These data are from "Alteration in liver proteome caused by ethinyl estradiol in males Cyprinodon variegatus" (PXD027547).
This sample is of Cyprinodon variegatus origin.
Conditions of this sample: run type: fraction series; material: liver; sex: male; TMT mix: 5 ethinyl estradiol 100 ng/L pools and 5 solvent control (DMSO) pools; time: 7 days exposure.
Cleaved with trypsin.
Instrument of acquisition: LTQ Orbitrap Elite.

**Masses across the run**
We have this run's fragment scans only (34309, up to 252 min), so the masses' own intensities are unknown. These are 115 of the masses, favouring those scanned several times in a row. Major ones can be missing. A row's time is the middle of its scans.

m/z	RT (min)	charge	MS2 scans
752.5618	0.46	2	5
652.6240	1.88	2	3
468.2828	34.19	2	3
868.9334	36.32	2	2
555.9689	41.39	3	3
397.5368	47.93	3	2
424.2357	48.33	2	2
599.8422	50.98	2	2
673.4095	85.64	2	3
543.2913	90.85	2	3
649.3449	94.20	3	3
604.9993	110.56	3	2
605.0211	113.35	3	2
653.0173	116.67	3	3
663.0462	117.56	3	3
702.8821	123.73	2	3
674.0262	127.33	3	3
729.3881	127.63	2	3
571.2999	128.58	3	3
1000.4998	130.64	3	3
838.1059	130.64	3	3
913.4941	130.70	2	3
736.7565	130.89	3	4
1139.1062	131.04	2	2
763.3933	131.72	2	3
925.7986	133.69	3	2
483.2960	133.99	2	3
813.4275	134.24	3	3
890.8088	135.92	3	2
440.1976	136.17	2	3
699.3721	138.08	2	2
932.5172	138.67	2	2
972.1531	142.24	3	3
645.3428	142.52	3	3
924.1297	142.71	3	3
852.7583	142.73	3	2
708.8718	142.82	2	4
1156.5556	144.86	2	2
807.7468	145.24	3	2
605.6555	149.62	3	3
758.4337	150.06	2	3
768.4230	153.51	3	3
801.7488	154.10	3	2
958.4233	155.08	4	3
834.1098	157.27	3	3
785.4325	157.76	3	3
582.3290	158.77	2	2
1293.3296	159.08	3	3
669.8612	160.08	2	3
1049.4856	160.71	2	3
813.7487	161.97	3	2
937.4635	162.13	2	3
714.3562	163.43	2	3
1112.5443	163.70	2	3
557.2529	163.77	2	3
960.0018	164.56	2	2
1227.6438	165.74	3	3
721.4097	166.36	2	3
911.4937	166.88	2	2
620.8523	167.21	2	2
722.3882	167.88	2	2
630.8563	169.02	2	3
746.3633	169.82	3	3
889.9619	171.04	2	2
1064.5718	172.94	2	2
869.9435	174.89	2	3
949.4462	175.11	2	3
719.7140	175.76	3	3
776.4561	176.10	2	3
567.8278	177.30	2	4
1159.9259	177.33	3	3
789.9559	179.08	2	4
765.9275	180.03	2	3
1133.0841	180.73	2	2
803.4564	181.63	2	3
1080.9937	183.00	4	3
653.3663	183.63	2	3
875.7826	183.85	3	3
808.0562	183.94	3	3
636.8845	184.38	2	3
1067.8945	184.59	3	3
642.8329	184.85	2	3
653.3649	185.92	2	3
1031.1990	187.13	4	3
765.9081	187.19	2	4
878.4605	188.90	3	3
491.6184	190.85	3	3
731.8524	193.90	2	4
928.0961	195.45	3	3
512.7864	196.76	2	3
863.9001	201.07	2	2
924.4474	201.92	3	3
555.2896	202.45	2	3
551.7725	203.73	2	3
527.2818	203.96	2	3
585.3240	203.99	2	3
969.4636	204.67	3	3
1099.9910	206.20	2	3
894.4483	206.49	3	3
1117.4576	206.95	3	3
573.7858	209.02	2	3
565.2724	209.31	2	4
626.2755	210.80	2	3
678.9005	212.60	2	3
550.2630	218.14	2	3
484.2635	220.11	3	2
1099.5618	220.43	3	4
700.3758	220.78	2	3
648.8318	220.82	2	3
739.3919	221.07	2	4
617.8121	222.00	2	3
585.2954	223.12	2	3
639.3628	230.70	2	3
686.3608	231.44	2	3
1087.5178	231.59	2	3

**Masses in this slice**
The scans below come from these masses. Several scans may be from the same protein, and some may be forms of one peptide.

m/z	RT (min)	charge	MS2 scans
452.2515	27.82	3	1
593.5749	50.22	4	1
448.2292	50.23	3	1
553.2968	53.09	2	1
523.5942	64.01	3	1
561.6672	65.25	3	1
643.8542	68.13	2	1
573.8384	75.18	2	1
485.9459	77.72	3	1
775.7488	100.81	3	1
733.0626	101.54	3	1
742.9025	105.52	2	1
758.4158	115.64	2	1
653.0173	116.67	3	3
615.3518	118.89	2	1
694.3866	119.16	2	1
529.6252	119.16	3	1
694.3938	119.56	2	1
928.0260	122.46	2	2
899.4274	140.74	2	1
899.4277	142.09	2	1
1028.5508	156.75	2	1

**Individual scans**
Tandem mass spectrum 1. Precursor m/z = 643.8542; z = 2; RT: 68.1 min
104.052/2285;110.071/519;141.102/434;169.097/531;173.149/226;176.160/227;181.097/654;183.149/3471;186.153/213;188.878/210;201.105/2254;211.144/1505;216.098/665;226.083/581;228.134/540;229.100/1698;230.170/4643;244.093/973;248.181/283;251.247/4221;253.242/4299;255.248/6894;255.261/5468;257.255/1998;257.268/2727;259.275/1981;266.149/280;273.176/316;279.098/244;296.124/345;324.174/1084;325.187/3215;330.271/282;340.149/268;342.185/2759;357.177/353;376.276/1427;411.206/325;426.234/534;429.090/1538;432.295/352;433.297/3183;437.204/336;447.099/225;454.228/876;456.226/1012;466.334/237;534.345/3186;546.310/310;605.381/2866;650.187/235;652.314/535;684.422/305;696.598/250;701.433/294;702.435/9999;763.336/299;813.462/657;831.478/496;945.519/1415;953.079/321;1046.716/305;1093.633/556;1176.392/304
Proposed sequence: MPINEPATGK(+229.16)
Reliability: confident, 99%
Protein: 4-hydroxyphenylpyruvate dioxygenase (A0A3Q2E635)
Labelled peaks:
376.276  y1
433.297  y2
534.345  y3
605.381  y4
702.435  y5
831.478  y6
945.519  y7
229.100  b2
342.185  b3
456.226  b4
684.422  y5-H2O
813.462  y6-H2O
324.174  b3-H2O
201.105  a2
325.187  internal PIN
357.177  internal INE
454.228  internal PINE
104.052  imm(M)
230.170  tag ion

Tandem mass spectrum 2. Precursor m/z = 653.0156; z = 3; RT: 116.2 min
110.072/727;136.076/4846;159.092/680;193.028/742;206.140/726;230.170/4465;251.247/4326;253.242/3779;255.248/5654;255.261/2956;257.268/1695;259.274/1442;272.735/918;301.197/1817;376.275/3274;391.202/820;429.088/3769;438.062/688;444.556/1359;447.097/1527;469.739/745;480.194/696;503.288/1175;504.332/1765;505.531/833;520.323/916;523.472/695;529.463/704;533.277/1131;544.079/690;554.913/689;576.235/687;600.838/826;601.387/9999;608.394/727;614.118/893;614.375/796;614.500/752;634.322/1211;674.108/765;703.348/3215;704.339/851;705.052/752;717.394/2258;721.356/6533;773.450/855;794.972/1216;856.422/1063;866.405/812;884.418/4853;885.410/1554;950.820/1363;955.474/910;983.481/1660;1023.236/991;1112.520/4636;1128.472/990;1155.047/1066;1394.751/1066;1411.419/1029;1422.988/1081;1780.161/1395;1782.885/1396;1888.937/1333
Proposed sequence: (+229.16)-ESSTSYVEMIPQK(+229.16)
Reliability: confident, 99%
Protein: Pentraxin family member (A0A3Q2FKW4)
Labelled peaks:
376.275  y1
504.332  y2
601.387  y3
301.197  y3++
533.277  b3
634.322  b4
721.356  b5
884.418  b6
983.481  b7
1112.520  b8
703.348  b5-H2O
866.405  b6-H2O
856.422  a6
136.076  imm(Y)
230.170  tag ion

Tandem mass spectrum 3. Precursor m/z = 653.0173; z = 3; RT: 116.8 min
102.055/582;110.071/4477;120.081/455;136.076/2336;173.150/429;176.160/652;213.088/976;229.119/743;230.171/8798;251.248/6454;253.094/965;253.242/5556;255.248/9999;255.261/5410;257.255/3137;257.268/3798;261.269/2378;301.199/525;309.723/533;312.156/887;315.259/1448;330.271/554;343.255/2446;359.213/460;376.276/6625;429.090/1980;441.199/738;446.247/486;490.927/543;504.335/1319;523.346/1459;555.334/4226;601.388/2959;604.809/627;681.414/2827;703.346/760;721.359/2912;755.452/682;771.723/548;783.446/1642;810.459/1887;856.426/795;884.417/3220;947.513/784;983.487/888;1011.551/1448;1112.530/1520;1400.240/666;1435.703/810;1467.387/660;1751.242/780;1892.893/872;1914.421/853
Same precursor as scan 2. Recurring here: that scan's b5, b6, b7, b8, y1, y2, y3 and y3++.
Proposed sequence: (+229.16)-ESSTSYVEMIPQK(+229.16)
Reliability: confident, 99%
Protein: Pentraxin family member (A0A3Q2FKW4)
Labelled peaks:
376.276  y1
504.335  y2
601.388  y3
301.199  y3++
359.213  b1
446.247  b2
721.359  b5
884.417  b6
983.487  b7
1112.530  b8
703.346  b5-H2O
1435.703  b11-H2O
856.426  a6
102.055  imm(E)
136.076  imm(Y)
230.171  tag ion

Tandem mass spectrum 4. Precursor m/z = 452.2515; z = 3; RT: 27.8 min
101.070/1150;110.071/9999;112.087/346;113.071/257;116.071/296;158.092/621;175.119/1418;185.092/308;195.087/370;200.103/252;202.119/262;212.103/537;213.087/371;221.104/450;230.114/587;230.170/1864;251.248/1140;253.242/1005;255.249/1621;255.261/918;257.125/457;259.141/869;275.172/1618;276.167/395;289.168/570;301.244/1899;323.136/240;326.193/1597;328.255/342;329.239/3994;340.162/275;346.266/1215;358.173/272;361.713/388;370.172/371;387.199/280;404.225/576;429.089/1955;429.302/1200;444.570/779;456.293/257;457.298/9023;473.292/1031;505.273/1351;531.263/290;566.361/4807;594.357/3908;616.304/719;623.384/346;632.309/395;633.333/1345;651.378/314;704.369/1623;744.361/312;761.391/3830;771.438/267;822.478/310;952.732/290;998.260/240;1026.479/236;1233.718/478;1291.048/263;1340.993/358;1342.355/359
Proposed sequence: (+229.16)-VQHGAQTQTR
Reliability: confident, 99%
Protein: tRNA (adenine(58)-N(1))-methyltransferase catalytic subunit TRMT61A (A0A3Q2D9U2)
Labelled peaks:
175.119  y1
276.167  y2
404.225  y3
505.273  y4
633.333  y5
704.369  y6
761.391  y7
329.239  b1
457.298  b2
594.357  b3
651.378  b4
326.193  b4++
361.713  b5++
158.092  y1-NH3
259.141  y2-NH3
387.199  y3-NH3
616.304  y5-NH3
744.361  y7-NH3
289.168  b3-NH3++
301.244  a1
429.302  a2
566.361  a3
623.384  a4
195.087  internal HG
200.103  internal AQ
202.119  internal QT-CO
212.103  internal QT-H2O
230.114  internal QT
257.125  internal GAQ
340.162  internal QTQ-H2O
358.173  internal QTQ
101.070  imm(Q)
110.071  imm(H)
112.087  imm(R-NH3)
230.170  tag ion

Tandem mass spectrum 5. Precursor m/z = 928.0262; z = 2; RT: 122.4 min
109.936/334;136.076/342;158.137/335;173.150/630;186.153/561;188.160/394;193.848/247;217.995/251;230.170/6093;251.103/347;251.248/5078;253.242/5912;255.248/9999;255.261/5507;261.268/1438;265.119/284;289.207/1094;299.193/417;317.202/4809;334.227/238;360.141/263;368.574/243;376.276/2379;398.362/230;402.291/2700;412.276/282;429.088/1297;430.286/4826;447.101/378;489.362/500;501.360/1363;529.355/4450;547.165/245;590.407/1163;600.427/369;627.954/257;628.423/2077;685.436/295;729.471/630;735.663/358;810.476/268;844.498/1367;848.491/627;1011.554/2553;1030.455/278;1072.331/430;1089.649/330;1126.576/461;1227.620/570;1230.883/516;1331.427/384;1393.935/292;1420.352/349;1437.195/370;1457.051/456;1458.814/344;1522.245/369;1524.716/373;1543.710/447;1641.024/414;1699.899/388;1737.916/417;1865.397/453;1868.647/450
Proposed sequence: (+229.16)-SIVVTN(+0.98)YEETIK(+229.16)
Reliability: confident, 99%
Protein: 4-hydroxyphenylpyruvate dioxygenase (A0A3Q2E635)
Labelled peaks:
376.276  y1
489.362  y2
590.407  y3
848.491  y5
1011.554  y6
1126.576  y7
1227.620  y8
317.202  b1
430.286  b2
529.355  b3
628.423  b4
729.471  b5
844.498  b6
412.276  b2-H2O
289.207  a1
402.291  a2
501.360  a3
600.427  a4
360.141  internal EET
136.076  imm(Y)
230.170  tag ion

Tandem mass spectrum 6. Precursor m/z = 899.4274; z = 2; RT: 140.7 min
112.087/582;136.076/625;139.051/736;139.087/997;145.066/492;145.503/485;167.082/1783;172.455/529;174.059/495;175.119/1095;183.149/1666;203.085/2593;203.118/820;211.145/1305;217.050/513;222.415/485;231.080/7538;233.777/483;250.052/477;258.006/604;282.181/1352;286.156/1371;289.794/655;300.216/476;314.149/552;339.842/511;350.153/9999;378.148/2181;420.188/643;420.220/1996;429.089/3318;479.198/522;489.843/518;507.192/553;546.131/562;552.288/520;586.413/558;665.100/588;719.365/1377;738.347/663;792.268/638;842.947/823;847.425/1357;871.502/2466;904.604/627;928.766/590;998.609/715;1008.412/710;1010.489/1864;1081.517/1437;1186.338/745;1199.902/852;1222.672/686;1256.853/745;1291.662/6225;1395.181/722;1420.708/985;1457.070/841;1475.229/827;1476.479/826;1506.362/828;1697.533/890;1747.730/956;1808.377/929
Proposed sequence: (+42.01)-MGFEPLAYQGLETGSR
Reliability: confident, 99%
Protein: 4-hydroxyphenylpyruvate dioxygenase (A0A3Q2E635)
Labelled peaks:
175.119  y1
420.220  y4
719.365  y7
847.425  y8
1010.489  y9
1081.517  y10
1291.662  y12
1420.708  y13
174.059  b1
231.080  b2
378.148  b3
507.192  b4
203.085  a2
350.153  a3
479.198  a4
183.149  internal PL-CO
211.145  internal PL
282.181  internal PLA
420.188  internal AYQG
112.087  imm(R-NH3)
136.076  imm(Y)

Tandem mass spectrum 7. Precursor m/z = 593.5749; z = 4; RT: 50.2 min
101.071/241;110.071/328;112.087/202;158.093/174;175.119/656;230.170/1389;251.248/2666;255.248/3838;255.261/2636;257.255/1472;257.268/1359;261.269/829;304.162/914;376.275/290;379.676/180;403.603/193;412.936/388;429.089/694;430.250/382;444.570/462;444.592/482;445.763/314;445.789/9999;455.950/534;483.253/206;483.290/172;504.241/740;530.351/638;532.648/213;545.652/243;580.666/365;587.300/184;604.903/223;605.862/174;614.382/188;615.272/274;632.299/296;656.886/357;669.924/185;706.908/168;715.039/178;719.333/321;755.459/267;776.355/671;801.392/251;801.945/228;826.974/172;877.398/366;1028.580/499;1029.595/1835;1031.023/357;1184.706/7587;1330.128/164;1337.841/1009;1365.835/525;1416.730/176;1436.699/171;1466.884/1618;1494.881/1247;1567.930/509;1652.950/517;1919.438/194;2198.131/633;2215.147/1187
Proposed sequence: (+229.16)-K(+229.16)K(+229.16)YEEETGSQAEER
Reliability: confident, 99%
Protein: Small ribosomal subunit protein mS26 (A0A3Q2DBI5)
Labelled peaks:
175.119  y1
304.162  y2
504.241  y4
632.299  y5
719.333  y6
776.355  y7
877.398  y8
412.936  b4+++
1365.835  b5
455.950  b5+++
1494.881  b6
532.648  b7+++
1652.950  b8
826.974  b8++
580.666  b9+++
158.093  y1-NH3
615.272  y5-NH3
379.676  y7-H2O++
1337.841  a5
1466.884  a6
101.071  imm(Q)
112.087  imm(R-NH3)
230.170  tag ion

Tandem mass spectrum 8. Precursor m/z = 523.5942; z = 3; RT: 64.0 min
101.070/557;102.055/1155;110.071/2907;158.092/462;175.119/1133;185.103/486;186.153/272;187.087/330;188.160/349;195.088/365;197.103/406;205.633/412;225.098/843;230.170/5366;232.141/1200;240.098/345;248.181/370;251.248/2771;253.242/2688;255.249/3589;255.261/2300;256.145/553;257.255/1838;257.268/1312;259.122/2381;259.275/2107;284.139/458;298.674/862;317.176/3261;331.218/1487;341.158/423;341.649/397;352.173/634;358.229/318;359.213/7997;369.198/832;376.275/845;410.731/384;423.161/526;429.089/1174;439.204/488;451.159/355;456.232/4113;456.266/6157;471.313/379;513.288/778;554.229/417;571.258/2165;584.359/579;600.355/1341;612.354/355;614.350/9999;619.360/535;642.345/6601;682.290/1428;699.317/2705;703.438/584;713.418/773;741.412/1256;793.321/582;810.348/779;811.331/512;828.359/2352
Proposed sequence: (+229.16)-EPWVEQDSHGR
Reliability: confident, 99%
Protein: 4-hydroxyphenylpyruvate dioxygenase (A0A3Q2E635)
Labelled peaks:
175.119  y1
232.141  y2
369.198  y3
185.103  y3++
456.232  y4
571.258  y5
699.317  y6
828.359  y7
359.213  b1
456.266  b2
642.345  b3
741.412  b4
158.092  y1-NH3
352.173  y3-NH3
439.204  y4-NH3
554.229  y5-NH3
682.290  y6-NH3
341.158  y6-H2O++
341.649  y6-NH3++
810.348  y7-H2O
811.331  y7-NH3
331.218  a1
614.350  a3
713.418  a4
195.088  internal HG
197.103  internal SH-CO
225.098  internal SH
256.145  internal PW-CO
284.139  internal PW
101.070  imm(Q)
102.055  imm(E)
110.071  imm(H)
230.170  tag ion

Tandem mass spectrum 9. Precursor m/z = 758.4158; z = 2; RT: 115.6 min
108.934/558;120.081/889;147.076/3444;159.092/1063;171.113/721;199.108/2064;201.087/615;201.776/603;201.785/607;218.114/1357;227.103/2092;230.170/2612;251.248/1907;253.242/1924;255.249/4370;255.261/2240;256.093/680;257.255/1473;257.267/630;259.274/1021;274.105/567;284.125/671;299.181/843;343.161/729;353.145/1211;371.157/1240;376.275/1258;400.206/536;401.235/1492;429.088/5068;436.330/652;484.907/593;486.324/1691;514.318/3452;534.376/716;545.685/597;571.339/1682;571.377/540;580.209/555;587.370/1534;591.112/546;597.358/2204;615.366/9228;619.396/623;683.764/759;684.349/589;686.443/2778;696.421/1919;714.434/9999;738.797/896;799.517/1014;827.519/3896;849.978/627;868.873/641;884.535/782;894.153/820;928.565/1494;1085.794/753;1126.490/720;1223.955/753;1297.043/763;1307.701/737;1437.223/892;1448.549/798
Proposed sequence: (+229.16)-GNLTVITPEGSAQ
Reliability: confident, 99%
Protein: 4-hydroxyphenylpyruvate dioxygenase (A0A3Q2E635)
Labelled peaks:
147.076  y1
218.114  y2
401.235  b2
514.318  b3
615.366  b4
714.434  b5
827.519  b6
928.565  b7
201.087  y2-NH3
597.358  b4-H2O
696.421  b5-H2O
486.324  a3
587.370  a4
686.443  a5
171.113  internal TP-CO
199.108  internal TP
227.103  internal PE
256.093  internal EGS-H2O
274.105  internal EGS
284.125  internal PEG
371.157  internal PEGS
230.170  tag ion

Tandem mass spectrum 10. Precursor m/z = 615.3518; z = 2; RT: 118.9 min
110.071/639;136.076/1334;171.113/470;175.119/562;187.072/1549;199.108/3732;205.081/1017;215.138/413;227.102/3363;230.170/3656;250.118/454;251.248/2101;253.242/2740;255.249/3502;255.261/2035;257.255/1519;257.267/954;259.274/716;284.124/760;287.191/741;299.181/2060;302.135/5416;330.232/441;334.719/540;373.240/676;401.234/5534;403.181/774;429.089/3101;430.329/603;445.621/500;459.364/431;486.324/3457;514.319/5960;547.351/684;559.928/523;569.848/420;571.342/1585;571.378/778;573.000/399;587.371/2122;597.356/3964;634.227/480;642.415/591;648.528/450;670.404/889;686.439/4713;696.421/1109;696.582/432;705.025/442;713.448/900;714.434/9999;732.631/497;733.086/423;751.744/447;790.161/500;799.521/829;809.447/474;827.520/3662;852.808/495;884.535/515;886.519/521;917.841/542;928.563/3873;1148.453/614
Relative to scan 9, the neutral mass is about 286.13 Da lighter. The peaks in common include that scan's b2, b3, b5, b6 and b7.
Proposed sequence: (+229.16)-GNLTVITPEG
Reliability: confident, 99%
Protein: 4-hydroxyphenylpyruvate dioxygenase (A0A3Q2E635)
Labelled peaks:
205.081  y2
302.135  y3
403.181  y4
287.191  b1
401.234  b2
514.319  b3
714.434  b5
827.520  b6
928.563  b7
187.072  y2-H2O
284.124  y3-H2O
597.356  b4-H2O
696.421  b5-H2O
373.240  a2
486.324  a3
686.439  a5
799.521  a6
171.113  internal TP-CO
199.108  internal TP
215.138  internal LT
227.102  internal PE
230.170  tag ion

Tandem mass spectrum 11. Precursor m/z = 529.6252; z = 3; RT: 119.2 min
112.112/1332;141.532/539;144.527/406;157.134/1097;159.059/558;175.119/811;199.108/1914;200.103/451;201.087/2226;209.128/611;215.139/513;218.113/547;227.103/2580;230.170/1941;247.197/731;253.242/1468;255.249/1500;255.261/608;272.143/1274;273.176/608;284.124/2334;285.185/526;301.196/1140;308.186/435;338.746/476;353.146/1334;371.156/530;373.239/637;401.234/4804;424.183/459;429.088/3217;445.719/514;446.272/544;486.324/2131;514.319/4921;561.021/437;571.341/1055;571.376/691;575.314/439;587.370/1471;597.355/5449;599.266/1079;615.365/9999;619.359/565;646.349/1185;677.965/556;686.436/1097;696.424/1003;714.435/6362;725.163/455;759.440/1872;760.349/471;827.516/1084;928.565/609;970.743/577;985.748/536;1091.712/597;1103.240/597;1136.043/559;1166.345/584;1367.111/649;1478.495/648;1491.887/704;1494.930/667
Relative to scan 9, this peptide measures about 71.04 Da heavier. The peaks in common include that scan's b2, b3, b4, b5, b6 and b7. Shifted by that mass: that scan's y1 to 218.113 (y2 here).
Proposed sequence: (+229.16)-GNLTVITPEGSAQA
Reliability: confident, 99%
Protein: 4-hydroxyphenylpyruvate dioxygenase (A0A3Q2E635)
Labelled peaks:
218.113  y2
760.349  y8
401.234  b2
514.319  b3
615.365  b4
714.435  b5
827.516  b6
928.565  b7
200.103  y2-H2O
201.087  y2-NH3
597.355  b4-H2O
696.424  b5-H2O
373.239  a2
486.324  a3
587.370  a4
686.436  a5
199.108  internal TP
215.139  internal LT
227.103  internal PE
284.124  internal PEG
371.156  internal PEGS
230.170  tag ion

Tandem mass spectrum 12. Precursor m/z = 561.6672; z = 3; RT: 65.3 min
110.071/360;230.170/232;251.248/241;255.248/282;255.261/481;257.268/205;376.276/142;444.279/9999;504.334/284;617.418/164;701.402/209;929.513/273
Proposed sequence: VK(+229.16)EDLDHLQK(+229.16)
Reliability: probable, 90%
Protein: 4-hydroxyphenylpyruvate dioxygenase (A0A3Q2E635)
Labelled peaks:
376.276  y1
504.334  y2
617.418  y3
701.402  b4
929.513  b6
110.071  imm(H)
230.170  tag ion

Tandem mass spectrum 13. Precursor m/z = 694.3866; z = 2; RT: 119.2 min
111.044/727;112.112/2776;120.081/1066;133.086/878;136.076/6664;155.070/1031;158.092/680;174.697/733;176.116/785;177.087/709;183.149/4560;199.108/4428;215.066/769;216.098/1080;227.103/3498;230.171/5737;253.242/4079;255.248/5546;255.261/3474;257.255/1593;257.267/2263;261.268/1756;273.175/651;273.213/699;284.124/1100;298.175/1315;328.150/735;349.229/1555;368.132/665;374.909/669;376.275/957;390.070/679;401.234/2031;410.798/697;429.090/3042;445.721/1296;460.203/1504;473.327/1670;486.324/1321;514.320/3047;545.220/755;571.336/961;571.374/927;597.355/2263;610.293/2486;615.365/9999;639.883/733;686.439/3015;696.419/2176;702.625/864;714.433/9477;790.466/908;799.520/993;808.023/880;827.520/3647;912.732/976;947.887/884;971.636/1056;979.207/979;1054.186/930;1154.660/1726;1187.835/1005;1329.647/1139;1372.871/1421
Relative to scan 9, this peptide measures about 128.06 Da lighter. The peaks in common include scan 9's b2, b3, b4, b5 and b6.
Proposed sequence: (+229.16)-GNLTVITPEGSA
Reliability: confident, 99%
Protein: 4-hydroxyphenylpyruvate dioxygenase (A0A3Q2E635)
Labelled peaks:
177.087  y2
460.203  y5
401.234  b2
514.320  b3
615.365  b4
714.433  b5
827.520  b6
1154.660  b9
216.098  y3-H2O
597.355  b4-H2O
696.419  b5-H2O
486.324  a3
686.439  a5
799.520  a6
284.124  internal PEG
328.150  internal TPE
230.171  tag ion

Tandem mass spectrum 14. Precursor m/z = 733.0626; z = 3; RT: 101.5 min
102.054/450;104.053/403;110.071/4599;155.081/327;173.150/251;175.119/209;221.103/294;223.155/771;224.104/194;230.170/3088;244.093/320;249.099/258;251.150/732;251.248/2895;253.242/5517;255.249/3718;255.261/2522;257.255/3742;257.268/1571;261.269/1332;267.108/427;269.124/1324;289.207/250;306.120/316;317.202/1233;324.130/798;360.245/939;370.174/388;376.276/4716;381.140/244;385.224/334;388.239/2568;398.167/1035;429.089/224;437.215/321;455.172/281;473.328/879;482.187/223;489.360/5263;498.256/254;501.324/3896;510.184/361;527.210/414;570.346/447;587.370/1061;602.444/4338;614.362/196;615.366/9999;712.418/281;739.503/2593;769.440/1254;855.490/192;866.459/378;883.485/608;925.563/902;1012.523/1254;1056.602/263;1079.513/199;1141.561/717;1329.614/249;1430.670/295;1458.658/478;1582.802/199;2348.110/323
Proposed sequence: (+229.16)-SALNPGNEEMGEHLIK(+229.16)
Reliability: confident, 99%
Protein: 4-hydroxyphenylpyruvate dioxygenase (A0A3Q2E635)
Labelled peaks:
376.276  y1
489.360  y2
602.444  y3
739.503  y4
925.563  y6
1056.602  y7
1582.802  y12
317.202  b1
388.239  b2
501.324  b3
615.366  b4
712.418  b5
769.440  b6
883.485  b7
1012.523  b8
1141.561  b9
866.459  b7-NH3
289.207  a1
360.245  a2
473.328  a3
587.370  a4
855.490  a7
155.081  internal PG
223.155  internal HL-CO
244.093  internal NE
249.099  internal EH-H2O
251.150  internal HL
267.108  internal EH
269.124  internal NPG
306.120  internal GEH-H2O
324.130  internal GEH
398.167  internal PGNE
437.215  internal GEHL
455.172  internal MGEH
527.210  internal PGNEE
102.054  imm(E)
104.053  imm(M)
110.071  imm(H)
230.170  tag ion

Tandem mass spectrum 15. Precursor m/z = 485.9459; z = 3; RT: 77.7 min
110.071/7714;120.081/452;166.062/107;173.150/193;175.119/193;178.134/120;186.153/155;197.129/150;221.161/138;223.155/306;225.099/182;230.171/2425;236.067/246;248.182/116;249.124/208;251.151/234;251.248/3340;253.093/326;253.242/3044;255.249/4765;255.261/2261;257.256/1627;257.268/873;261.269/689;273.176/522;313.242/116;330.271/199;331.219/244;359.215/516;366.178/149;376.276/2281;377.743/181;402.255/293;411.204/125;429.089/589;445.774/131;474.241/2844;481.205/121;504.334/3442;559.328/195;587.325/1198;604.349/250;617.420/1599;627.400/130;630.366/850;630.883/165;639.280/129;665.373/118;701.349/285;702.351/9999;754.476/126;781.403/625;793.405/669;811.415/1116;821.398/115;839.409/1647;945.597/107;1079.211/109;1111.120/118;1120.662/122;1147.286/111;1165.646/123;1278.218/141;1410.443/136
Against scan 12, this peptide measures about 227.16 Da lighter. The peaks in common include scan 12's y1, y2 and y3. Moved by the same mass: that scan's b4 to 474.241 (b2 here), b6 to 702.351 (b4 here).
Proposed sequence: (+229.16)-EDLDHLQK(+229.16)
Reliability: confident, 99%
Protein: 4-hydroxyphenylpyruvate dioxygenase (A0A3Q2E635)
Labelled peaks:
376.276  y1
504.334  y2
617.420  y3
754.476  y4
377.743  y4++
359.215  b1
474.241  b2
587.325  b3
702.351  b4
839.409  b5
821.398  b5-H2O
411.204  b5-H2O++
331.219  a1
559.328  a3
811.415  a5
223.155  internal HL-CO
225.099  internal DH-CO
251.151  internal HL
253.093  internal DH
366.178  internal LDH
481.205  internal DLDH
110.071  imm(H)
230.171  tag ion

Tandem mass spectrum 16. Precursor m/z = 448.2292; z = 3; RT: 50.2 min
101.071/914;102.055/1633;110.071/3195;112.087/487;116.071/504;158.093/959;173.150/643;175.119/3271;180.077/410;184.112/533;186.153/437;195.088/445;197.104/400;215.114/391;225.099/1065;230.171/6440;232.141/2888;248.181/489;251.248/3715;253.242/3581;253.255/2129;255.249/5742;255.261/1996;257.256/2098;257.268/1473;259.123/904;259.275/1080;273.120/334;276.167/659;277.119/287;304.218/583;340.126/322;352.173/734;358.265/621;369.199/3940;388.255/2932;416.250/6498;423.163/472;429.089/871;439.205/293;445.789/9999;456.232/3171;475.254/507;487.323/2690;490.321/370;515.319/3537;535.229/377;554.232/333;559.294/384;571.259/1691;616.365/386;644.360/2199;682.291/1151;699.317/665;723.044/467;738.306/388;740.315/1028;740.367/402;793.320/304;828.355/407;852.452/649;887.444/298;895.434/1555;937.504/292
Relative to scan 8, the neutral mass is about 226.09 Da lighter. Shared peaks include scan 8's y1, y2, y3, y4, y5, y6 and y7. Moved by the same mass: that scan's b3 to 416.250 (b1 here), b4 to 515.319 (b2 here).
Proposed sequence: (+229.16)-WVEQDSHGR
Reliability: confident, 99%
Protein: 4-hydroxyphenylpyruvate dioxygenase (A0A3Q2E635)
Labelled peaks:
175.119  y1
232.141  y2
369.199  y3
456.232  y4
571.259  y5
699.317  y6
828.355  y7
416.250  b1
515.319  b2
644.360  b3
887.444  b5
158.093  y1-NH3
215.114  y2-NH3
352.173  y3-NH3
439.205  y4-NH3
554.232  y5-NH3
682.291  y6-NH3
388.255  a1
487.323  a2
616.365  a3
195.088  internal HG
197.104  internal SH-CO
225.099  internal SH
340.126  internal DSH
101.071  imm(Q)
102.055  imm(E)
110.071  imm(H)
112.087  imm(R-NH3)
230.171  tag ion

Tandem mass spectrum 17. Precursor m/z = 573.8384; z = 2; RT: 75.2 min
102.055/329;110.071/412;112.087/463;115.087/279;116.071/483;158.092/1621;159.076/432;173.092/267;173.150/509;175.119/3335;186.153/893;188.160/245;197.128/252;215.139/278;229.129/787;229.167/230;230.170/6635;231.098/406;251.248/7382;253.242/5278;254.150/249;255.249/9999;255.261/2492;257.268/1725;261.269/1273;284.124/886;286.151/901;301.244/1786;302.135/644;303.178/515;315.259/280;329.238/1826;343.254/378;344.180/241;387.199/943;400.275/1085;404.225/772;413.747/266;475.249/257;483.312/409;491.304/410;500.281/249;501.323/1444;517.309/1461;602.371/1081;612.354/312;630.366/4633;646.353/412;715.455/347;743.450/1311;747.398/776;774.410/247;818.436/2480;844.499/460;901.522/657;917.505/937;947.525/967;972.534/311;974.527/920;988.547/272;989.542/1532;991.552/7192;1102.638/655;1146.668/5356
Proposed sequence: (+229.16)-VATELTGAR
Reliability: confident, 99%
Protein: Pentraxin family member (A0A3Q2FKW4)
Labelled peaks:
175.119  y1
303.178  y3
404.225  y4
517.309  y5
646.353  y6
747.398  y7
818.436  y8
329.238  b1
400.275  b2
501.323  b3
630.366  b4
743.450  b5
844.499  b6
901.522  b7
158.092  y1-NH3
229.129  y2-NH3
286.151  y3-NH3
387.199  y4-NH3
500.281  y5-NH3
483.312  b3-H2O
612.354  b4-H2O
301.244  a1
602.371  a4
715.455  a5
1146.668  precursor
284.124  internal ATE-H2O
302.135  internal ATE
344.180  internal TEL
102.055  imm(E)
112.087  imm(R-NH3)
230.170  tag ion

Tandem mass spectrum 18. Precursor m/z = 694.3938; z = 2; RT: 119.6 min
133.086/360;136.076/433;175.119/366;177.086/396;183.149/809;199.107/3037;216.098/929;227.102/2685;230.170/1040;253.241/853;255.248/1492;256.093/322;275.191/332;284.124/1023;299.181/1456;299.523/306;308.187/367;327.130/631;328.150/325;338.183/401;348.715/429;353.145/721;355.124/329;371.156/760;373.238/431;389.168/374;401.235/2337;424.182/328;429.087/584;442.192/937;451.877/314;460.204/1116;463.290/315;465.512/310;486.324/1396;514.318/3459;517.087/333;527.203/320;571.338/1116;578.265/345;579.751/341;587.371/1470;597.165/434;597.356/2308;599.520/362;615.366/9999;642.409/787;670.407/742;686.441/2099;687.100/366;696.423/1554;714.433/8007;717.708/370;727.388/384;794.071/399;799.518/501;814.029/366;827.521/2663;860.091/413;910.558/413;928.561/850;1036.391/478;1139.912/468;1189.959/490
Same precursor as scan 13 and at about the same time. Recurring here: scan 13's b2, b3, b4, b5, b6, y2 and y5.
Proposed sequence: (+229.16)-GNLTVITPEGSA
Reliability: probable, 90%
Protein: 4-hydroxyphenylpyruvate dioxygenase (A0A3Q2E635)
Labelled peaks:
177.086  y2
460.204  y5
401.235  b2
514.318  b3
615.366  b4
714.433  b5
827.521  b6
928.561  b7
216.098  y3-H2O
442.192  y5-H2O
597.356  b4-H2O
696.423  b5-H2O
910.558  b7-H2O
373.238  a2
486.324  a3
587.371  a4
686.441  a5
799.518  a6
199.107  internal TP
227.102  internal PE
284.124  internal PEG
328.150  internal TPE
371.156  internal PEGS
230.170  tag ion

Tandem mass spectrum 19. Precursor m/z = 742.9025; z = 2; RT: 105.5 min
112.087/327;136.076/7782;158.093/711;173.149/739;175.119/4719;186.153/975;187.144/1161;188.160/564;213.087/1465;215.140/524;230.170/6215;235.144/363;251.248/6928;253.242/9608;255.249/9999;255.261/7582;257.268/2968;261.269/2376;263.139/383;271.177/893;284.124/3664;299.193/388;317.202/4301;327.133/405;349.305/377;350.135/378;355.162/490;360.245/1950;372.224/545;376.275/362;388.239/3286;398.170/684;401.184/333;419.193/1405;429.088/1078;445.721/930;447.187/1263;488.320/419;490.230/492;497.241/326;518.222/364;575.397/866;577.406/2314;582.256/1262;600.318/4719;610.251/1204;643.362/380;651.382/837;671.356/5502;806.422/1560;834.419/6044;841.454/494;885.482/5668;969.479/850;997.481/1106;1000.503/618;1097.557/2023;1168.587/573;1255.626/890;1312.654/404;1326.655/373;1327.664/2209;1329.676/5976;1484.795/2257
Proposed sequence: (+229.16)-SAPDAYYVTLR
Reliability: confident, 99%
Protein: 4-hydroxyphenylpyruvate dioxygenase (A0A3Q2E635)
Labelled peaks:
175.119  y1
488.320  y4
651.382  y5
885.482  y7
1000.503  y8
1097.557  y9
317.202  b1
388.239  b2
600.318  b4
671.356  b5
834.419  b6
997.481  b7
158.093  y1-NH3
271.177  y2-NH3
372.224  y3-NH3
360.245  a2
643.362  a5
806.422  a6
1484.795  precursor
284.124  internal APD
350.135  internal DAY
355.162  internal APDA
398.170  internal AYY
447.187  internal PDAY
497.241  internal AYYV
610.251  internal PDAYY
112.087  imm(R-NH3)
136.076  imm(Y)
230.170  tag ion

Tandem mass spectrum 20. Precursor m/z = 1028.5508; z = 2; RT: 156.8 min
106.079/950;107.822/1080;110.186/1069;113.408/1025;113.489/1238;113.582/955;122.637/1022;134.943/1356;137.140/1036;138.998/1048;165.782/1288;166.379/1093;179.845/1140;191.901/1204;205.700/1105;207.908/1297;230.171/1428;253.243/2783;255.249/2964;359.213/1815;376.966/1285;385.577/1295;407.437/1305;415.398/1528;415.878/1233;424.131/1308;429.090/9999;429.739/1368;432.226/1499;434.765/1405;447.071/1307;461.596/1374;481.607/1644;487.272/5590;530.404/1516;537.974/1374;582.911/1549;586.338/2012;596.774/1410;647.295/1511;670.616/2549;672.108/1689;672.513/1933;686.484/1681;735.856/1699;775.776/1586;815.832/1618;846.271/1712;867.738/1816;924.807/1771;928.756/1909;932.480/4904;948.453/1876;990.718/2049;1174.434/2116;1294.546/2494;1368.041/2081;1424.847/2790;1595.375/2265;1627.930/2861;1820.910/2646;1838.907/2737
Proposed sequence: (+229.16)-EQVPNVLN(+0.98)WETVELR
Reliability: unlikely, 35%
Could also be: none of these (likely, 65%)
Protein: Pentraxin family member (A0A3Q2FKW4), if the peptide is right
Labelled peaks:
932.480  y7
359.213  b1
487.272  b2
586.338  b3
230.171  tag ion

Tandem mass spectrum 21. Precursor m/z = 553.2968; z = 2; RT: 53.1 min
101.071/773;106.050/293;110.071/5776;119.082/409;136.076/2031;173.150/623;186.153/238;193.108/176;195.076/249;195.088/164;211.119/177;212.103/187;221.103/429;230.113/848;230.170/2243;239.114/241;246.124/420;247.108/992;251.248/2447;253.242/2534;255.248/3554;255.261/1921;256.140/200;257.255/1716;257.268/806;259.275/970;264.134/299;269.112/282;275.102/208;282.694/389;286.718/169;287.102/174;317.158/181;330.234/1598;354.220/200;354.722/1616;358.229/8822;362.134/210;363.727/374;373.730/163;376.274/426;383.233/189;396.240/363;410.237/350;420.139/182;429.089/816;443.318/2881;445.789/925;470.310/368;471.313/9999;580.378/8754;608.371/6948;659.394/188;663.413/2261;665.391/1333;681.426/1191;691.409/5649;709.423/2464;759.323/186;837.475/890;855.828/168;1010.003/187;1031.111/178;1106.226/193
Proposed sequence: (+229.16)-QIHTQYS
Reliability: probable, 95%
Protein: 4-hydroxyphenylpyruvate dioxygenase (A0A3Q2E635)
Labelled peaks:
106.050  y1
269.112  y2
358.229  b1
471.313  b2
608.371  b3
709.423  b4
837.475  b5
691.409  b4-H2O
410.237  b5-H2O++
330.234  a1
443.318  a2
580.378  a3
681.426  a4
211.119  internal HT-CO
212.103  internal TQ-H2O
221.103  internal HT-H2O
230.113  internal TQ
239.114  internal HT
101.071  imm(Q)
110.071  imm(H)
136.076  imm(Y)
230.170  tag ion

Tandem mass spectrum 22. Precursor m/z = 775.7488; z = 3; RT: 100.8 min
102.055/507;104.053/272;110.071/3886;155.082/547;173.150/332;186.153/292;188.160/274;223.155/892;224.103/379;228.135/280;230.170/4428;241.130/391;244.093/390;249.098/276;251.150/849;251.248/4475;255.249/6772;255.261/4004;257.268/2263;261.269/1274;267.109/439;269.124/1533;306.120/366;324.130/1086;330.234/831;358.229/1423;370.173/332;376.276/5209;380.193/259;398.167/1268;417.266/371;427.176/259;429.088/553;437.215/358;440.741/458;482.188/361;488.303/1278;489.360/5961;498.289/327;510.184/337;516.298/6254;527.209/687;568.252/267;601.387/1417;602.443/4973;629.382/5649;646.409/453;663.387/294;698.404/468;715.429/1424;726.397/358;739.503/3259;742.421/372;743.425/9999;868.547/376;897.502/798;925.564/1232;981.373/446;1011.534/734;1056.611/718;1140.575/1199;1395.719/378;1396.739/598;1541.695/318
Against scan 14, this peptide measures about 128.06 Da heavier. Shared peaks include that scan's y1, y2, y3, y4, y6 and y7. Moved by the same mass: that scan's b2 to 516.298 (b3 here), b3 to 629.382 (b4 here), b4 to 743.425 (b5 here), b6 to 897.502 (b7 here), b7 to 1011.534 (b8 here).
Proposed sequence: (+229.16)-QSALNPGNEEMGEHLIK(+229.16)
Reliability: confident, 99%
Protein: 4-hydroxyphenylpyruvate dioxygenase (A0A3Q2E635)
Labelled peaks:
376.276  y1
489.360  y2
602.443  y3
739.503  y4
868.547  y5
925.564  y6
1056.611  y7
358.229  b1
516.298  b3
629.382  b4
743.425  b5
897.502  b7
1011.534  b8
1140.575  b9
498.289  b3-H2O
726.397  b5-NH3
330.234  a1
417.266  a2
488.303  a3
601.387  a4
715.429  a5
155.082  internal PG
223.155  internal HL-CO
228.135  internal LN
244.093  internal NE
249.098  internal EH-H2O
251.150  internal HL
267.109  internal EH
269.124  internal NPG
306.120  internal GEH-H2O
324.130  internal GEH
380.193  internal EHL
398.167  internal PGNE
437.215  internal GEHL
527.209  internal PGNEE
102.055  imm(E)
104.053  imm(M)
110.071  imm(H)
230.170  tag ion

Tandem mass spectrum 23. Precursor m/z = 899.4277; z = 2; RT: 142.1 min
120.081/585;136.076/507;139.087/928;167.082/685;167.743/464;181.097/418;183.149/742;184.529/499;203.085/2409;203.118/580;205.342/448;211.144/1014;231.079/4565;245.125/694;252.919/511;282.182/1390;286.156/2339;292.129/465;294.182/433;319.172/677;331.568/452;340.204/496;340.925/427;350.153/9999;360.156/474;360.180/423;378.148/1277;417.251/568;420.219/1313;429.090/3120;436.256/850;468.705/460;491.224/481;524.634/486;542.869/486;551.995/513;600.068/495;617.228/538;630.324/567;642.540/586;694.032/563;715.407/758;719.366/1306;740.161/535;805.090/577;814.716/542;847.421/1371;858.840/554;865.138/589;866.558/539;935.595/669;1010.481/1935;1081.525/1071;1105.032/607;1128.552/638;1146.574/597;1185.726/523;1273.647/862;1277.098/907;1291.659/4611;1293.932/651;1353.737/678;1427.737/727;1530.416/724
Same precursor as scan 6. Recurring here: scan 6's b2, b3, y4, y7, y8, y9, y10 and y12.
Proposed sequence: (+42.01)-MGFEPLAYQGLETGSR
Reliability: confident, 99%
Protein: 4-hydroxyphenylpyruvate dioxygenase (A0A3Q2E635)
Labelled peaks:
319.172  y3
420.219  y4
719.366  y7
847.421  y8
1010.481  y9
1081.525  y10
1291.659  y12
231.079  b2
378.148  b3
245.125  y2-NH3
1273.647  y12-H2O
203.085  a2
350.153  a3
183.149  internal PL-CO
211.144  internal PL
282.182  internal PLA
292.129  internal YQ
630.324  internal PLAYQG
120.081  imm(F)
136.076  imm(Y)

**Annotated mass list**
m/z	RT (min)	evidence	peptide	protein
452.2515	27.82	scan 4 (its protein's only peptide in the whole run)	(+229.16)-VQHGAQTQTR	tRNA (adenine(58)-N(1))-methyltransferase catalytic subunit TRMT61A (A0A3Q2D9U2) (rests on one peptide)
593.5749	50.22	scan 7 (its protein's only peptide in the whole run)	(+229.16)-K(+229.16)K(+229.16)YEEETGSQAEER	Small ribosomal subunit protein mS26 (A0A3Q2DBI5) (rests on one peptide)
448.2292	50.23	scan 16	(+229.16)-WVEQDSHGR	4-hydroxyphenylpyruvate dioxygenase (A0A3Q2E635)
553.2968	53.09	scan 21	(+229.16)-QIHTQYS	4-hydroxyphenylpyruvate dioxygenase (A0A3Q2E635)
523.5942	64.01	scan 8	(+229.16)-EPWVEQDSHGR	4-hydroxyphenylpyruvate dioxygenase (A0A3Q2E635)
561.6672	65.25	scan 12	VK(+229.16)EDLDHLQK(+229.16)	4-hydroxyphenylpyruvate dioxygenase (A0A3Q2E635)
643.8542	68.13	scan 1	MPINEPATGK(+229.16)	4-hydroxyphenylpyruvate dioxygenase (A0A3Q2E635)
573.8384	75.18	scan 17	(+229.16)-VATELTGAR	Pentraxin family member (A0A3Q2FKW4)
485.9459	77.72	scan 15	(+229.16)-EDLDHLQK(+229.16)	4-hydroxyphenylpyruvate dioxygenase (A0A3Q2E635)
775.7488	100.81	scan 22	(+229.16)-QSALNPGNEEMGEHLIK(+229.16)	4-hydroxyphenylpyruvate dioxygenase (A0A3Q2E635)
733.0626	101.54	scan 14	(+229.16)-SALNPGNEEMGEHLIK(+229.16)	4-hydroxyphenylpyruvate dioxygenase (A0A3Q2E635)
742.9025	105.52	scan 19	(+229.16)-SAPDAYYVTLR	4-hydroxyphenylpyruvate dioxygenase (A0A3Q2E635)
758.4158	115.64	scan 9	(+229.16)-GNLTVITPEGSAQ	4-hydroxyphenylpyruvate dioxygenase (A0A3Q2E635)
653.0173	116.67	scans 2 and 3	(+229.16)-ESSTSYVEMIPQK(+229.16)	Pentraxin family member (A0A3Q2FKW4)
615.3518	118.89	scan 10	(+229.16)-GNLTVITPEG	4-hydroxyphenylpyruvate dioxygenase (A0A3Q2E635)
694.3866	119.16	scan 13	(+229.16)-GNLTVITPEGSA	4-hydroxyphenylpyruvate dioxygenase (A0A3Q2E635)
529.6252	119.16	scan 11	(+229.16)-GNLTVITPEGSAQA	4-hydroxyphenylpyruvate dioxygenase (A0A3Q2E635)
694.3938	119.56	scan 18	(+229.16)-GNLTVITPEGSA	4-hydroxyphenylpyruvate dioxygenase (A0A3Q2E635)
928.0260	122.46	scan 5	(+229.16)-SIVVTN(+0.98)YEETIK(+229.16)	4-hydroxyphenylpyruvate dioxygenase (A0A3Q2E635)
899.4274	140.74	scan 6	(+42.01)-MGFEPLAYQGLETGSR	4-hydroxyphenylpyruvate dioxygenase (A0A3Q2E635)
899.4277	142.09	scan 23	(+42.01)-MGFEPLAYQGLETGSR	4-hydroxyphenylpyruvate dioxygenase (A0A3Q2E635)
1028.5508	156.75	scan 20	(+229.16)-EQVPNVLN(+0.98)WETVELR (only a guess)	Pentraxin family member (A0A3Q2FKW4), if the peptide is right

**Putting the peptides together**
- Scans 1, 5, 6, 8, 9, 10, 11, 12, 13, 14, 15, 16, 18, 19, 21, 22 and 23: 15 peptides of 4-hydroxyphenylpyruvate dioxygenase (A0A3Q2E635). These scans cover residues 40-55, 72-88, 120-130, 217-223, 227-248, 291-301, 311-320 and 380-393 of its 395 residues.
- Scans 2, 3 and 17: 2 peptides of Pentraxin family member (A0A3Q2FKW4). These scans cover residues 43-55 and 69-77 of its 235 residues. Scan 20 may belong here too.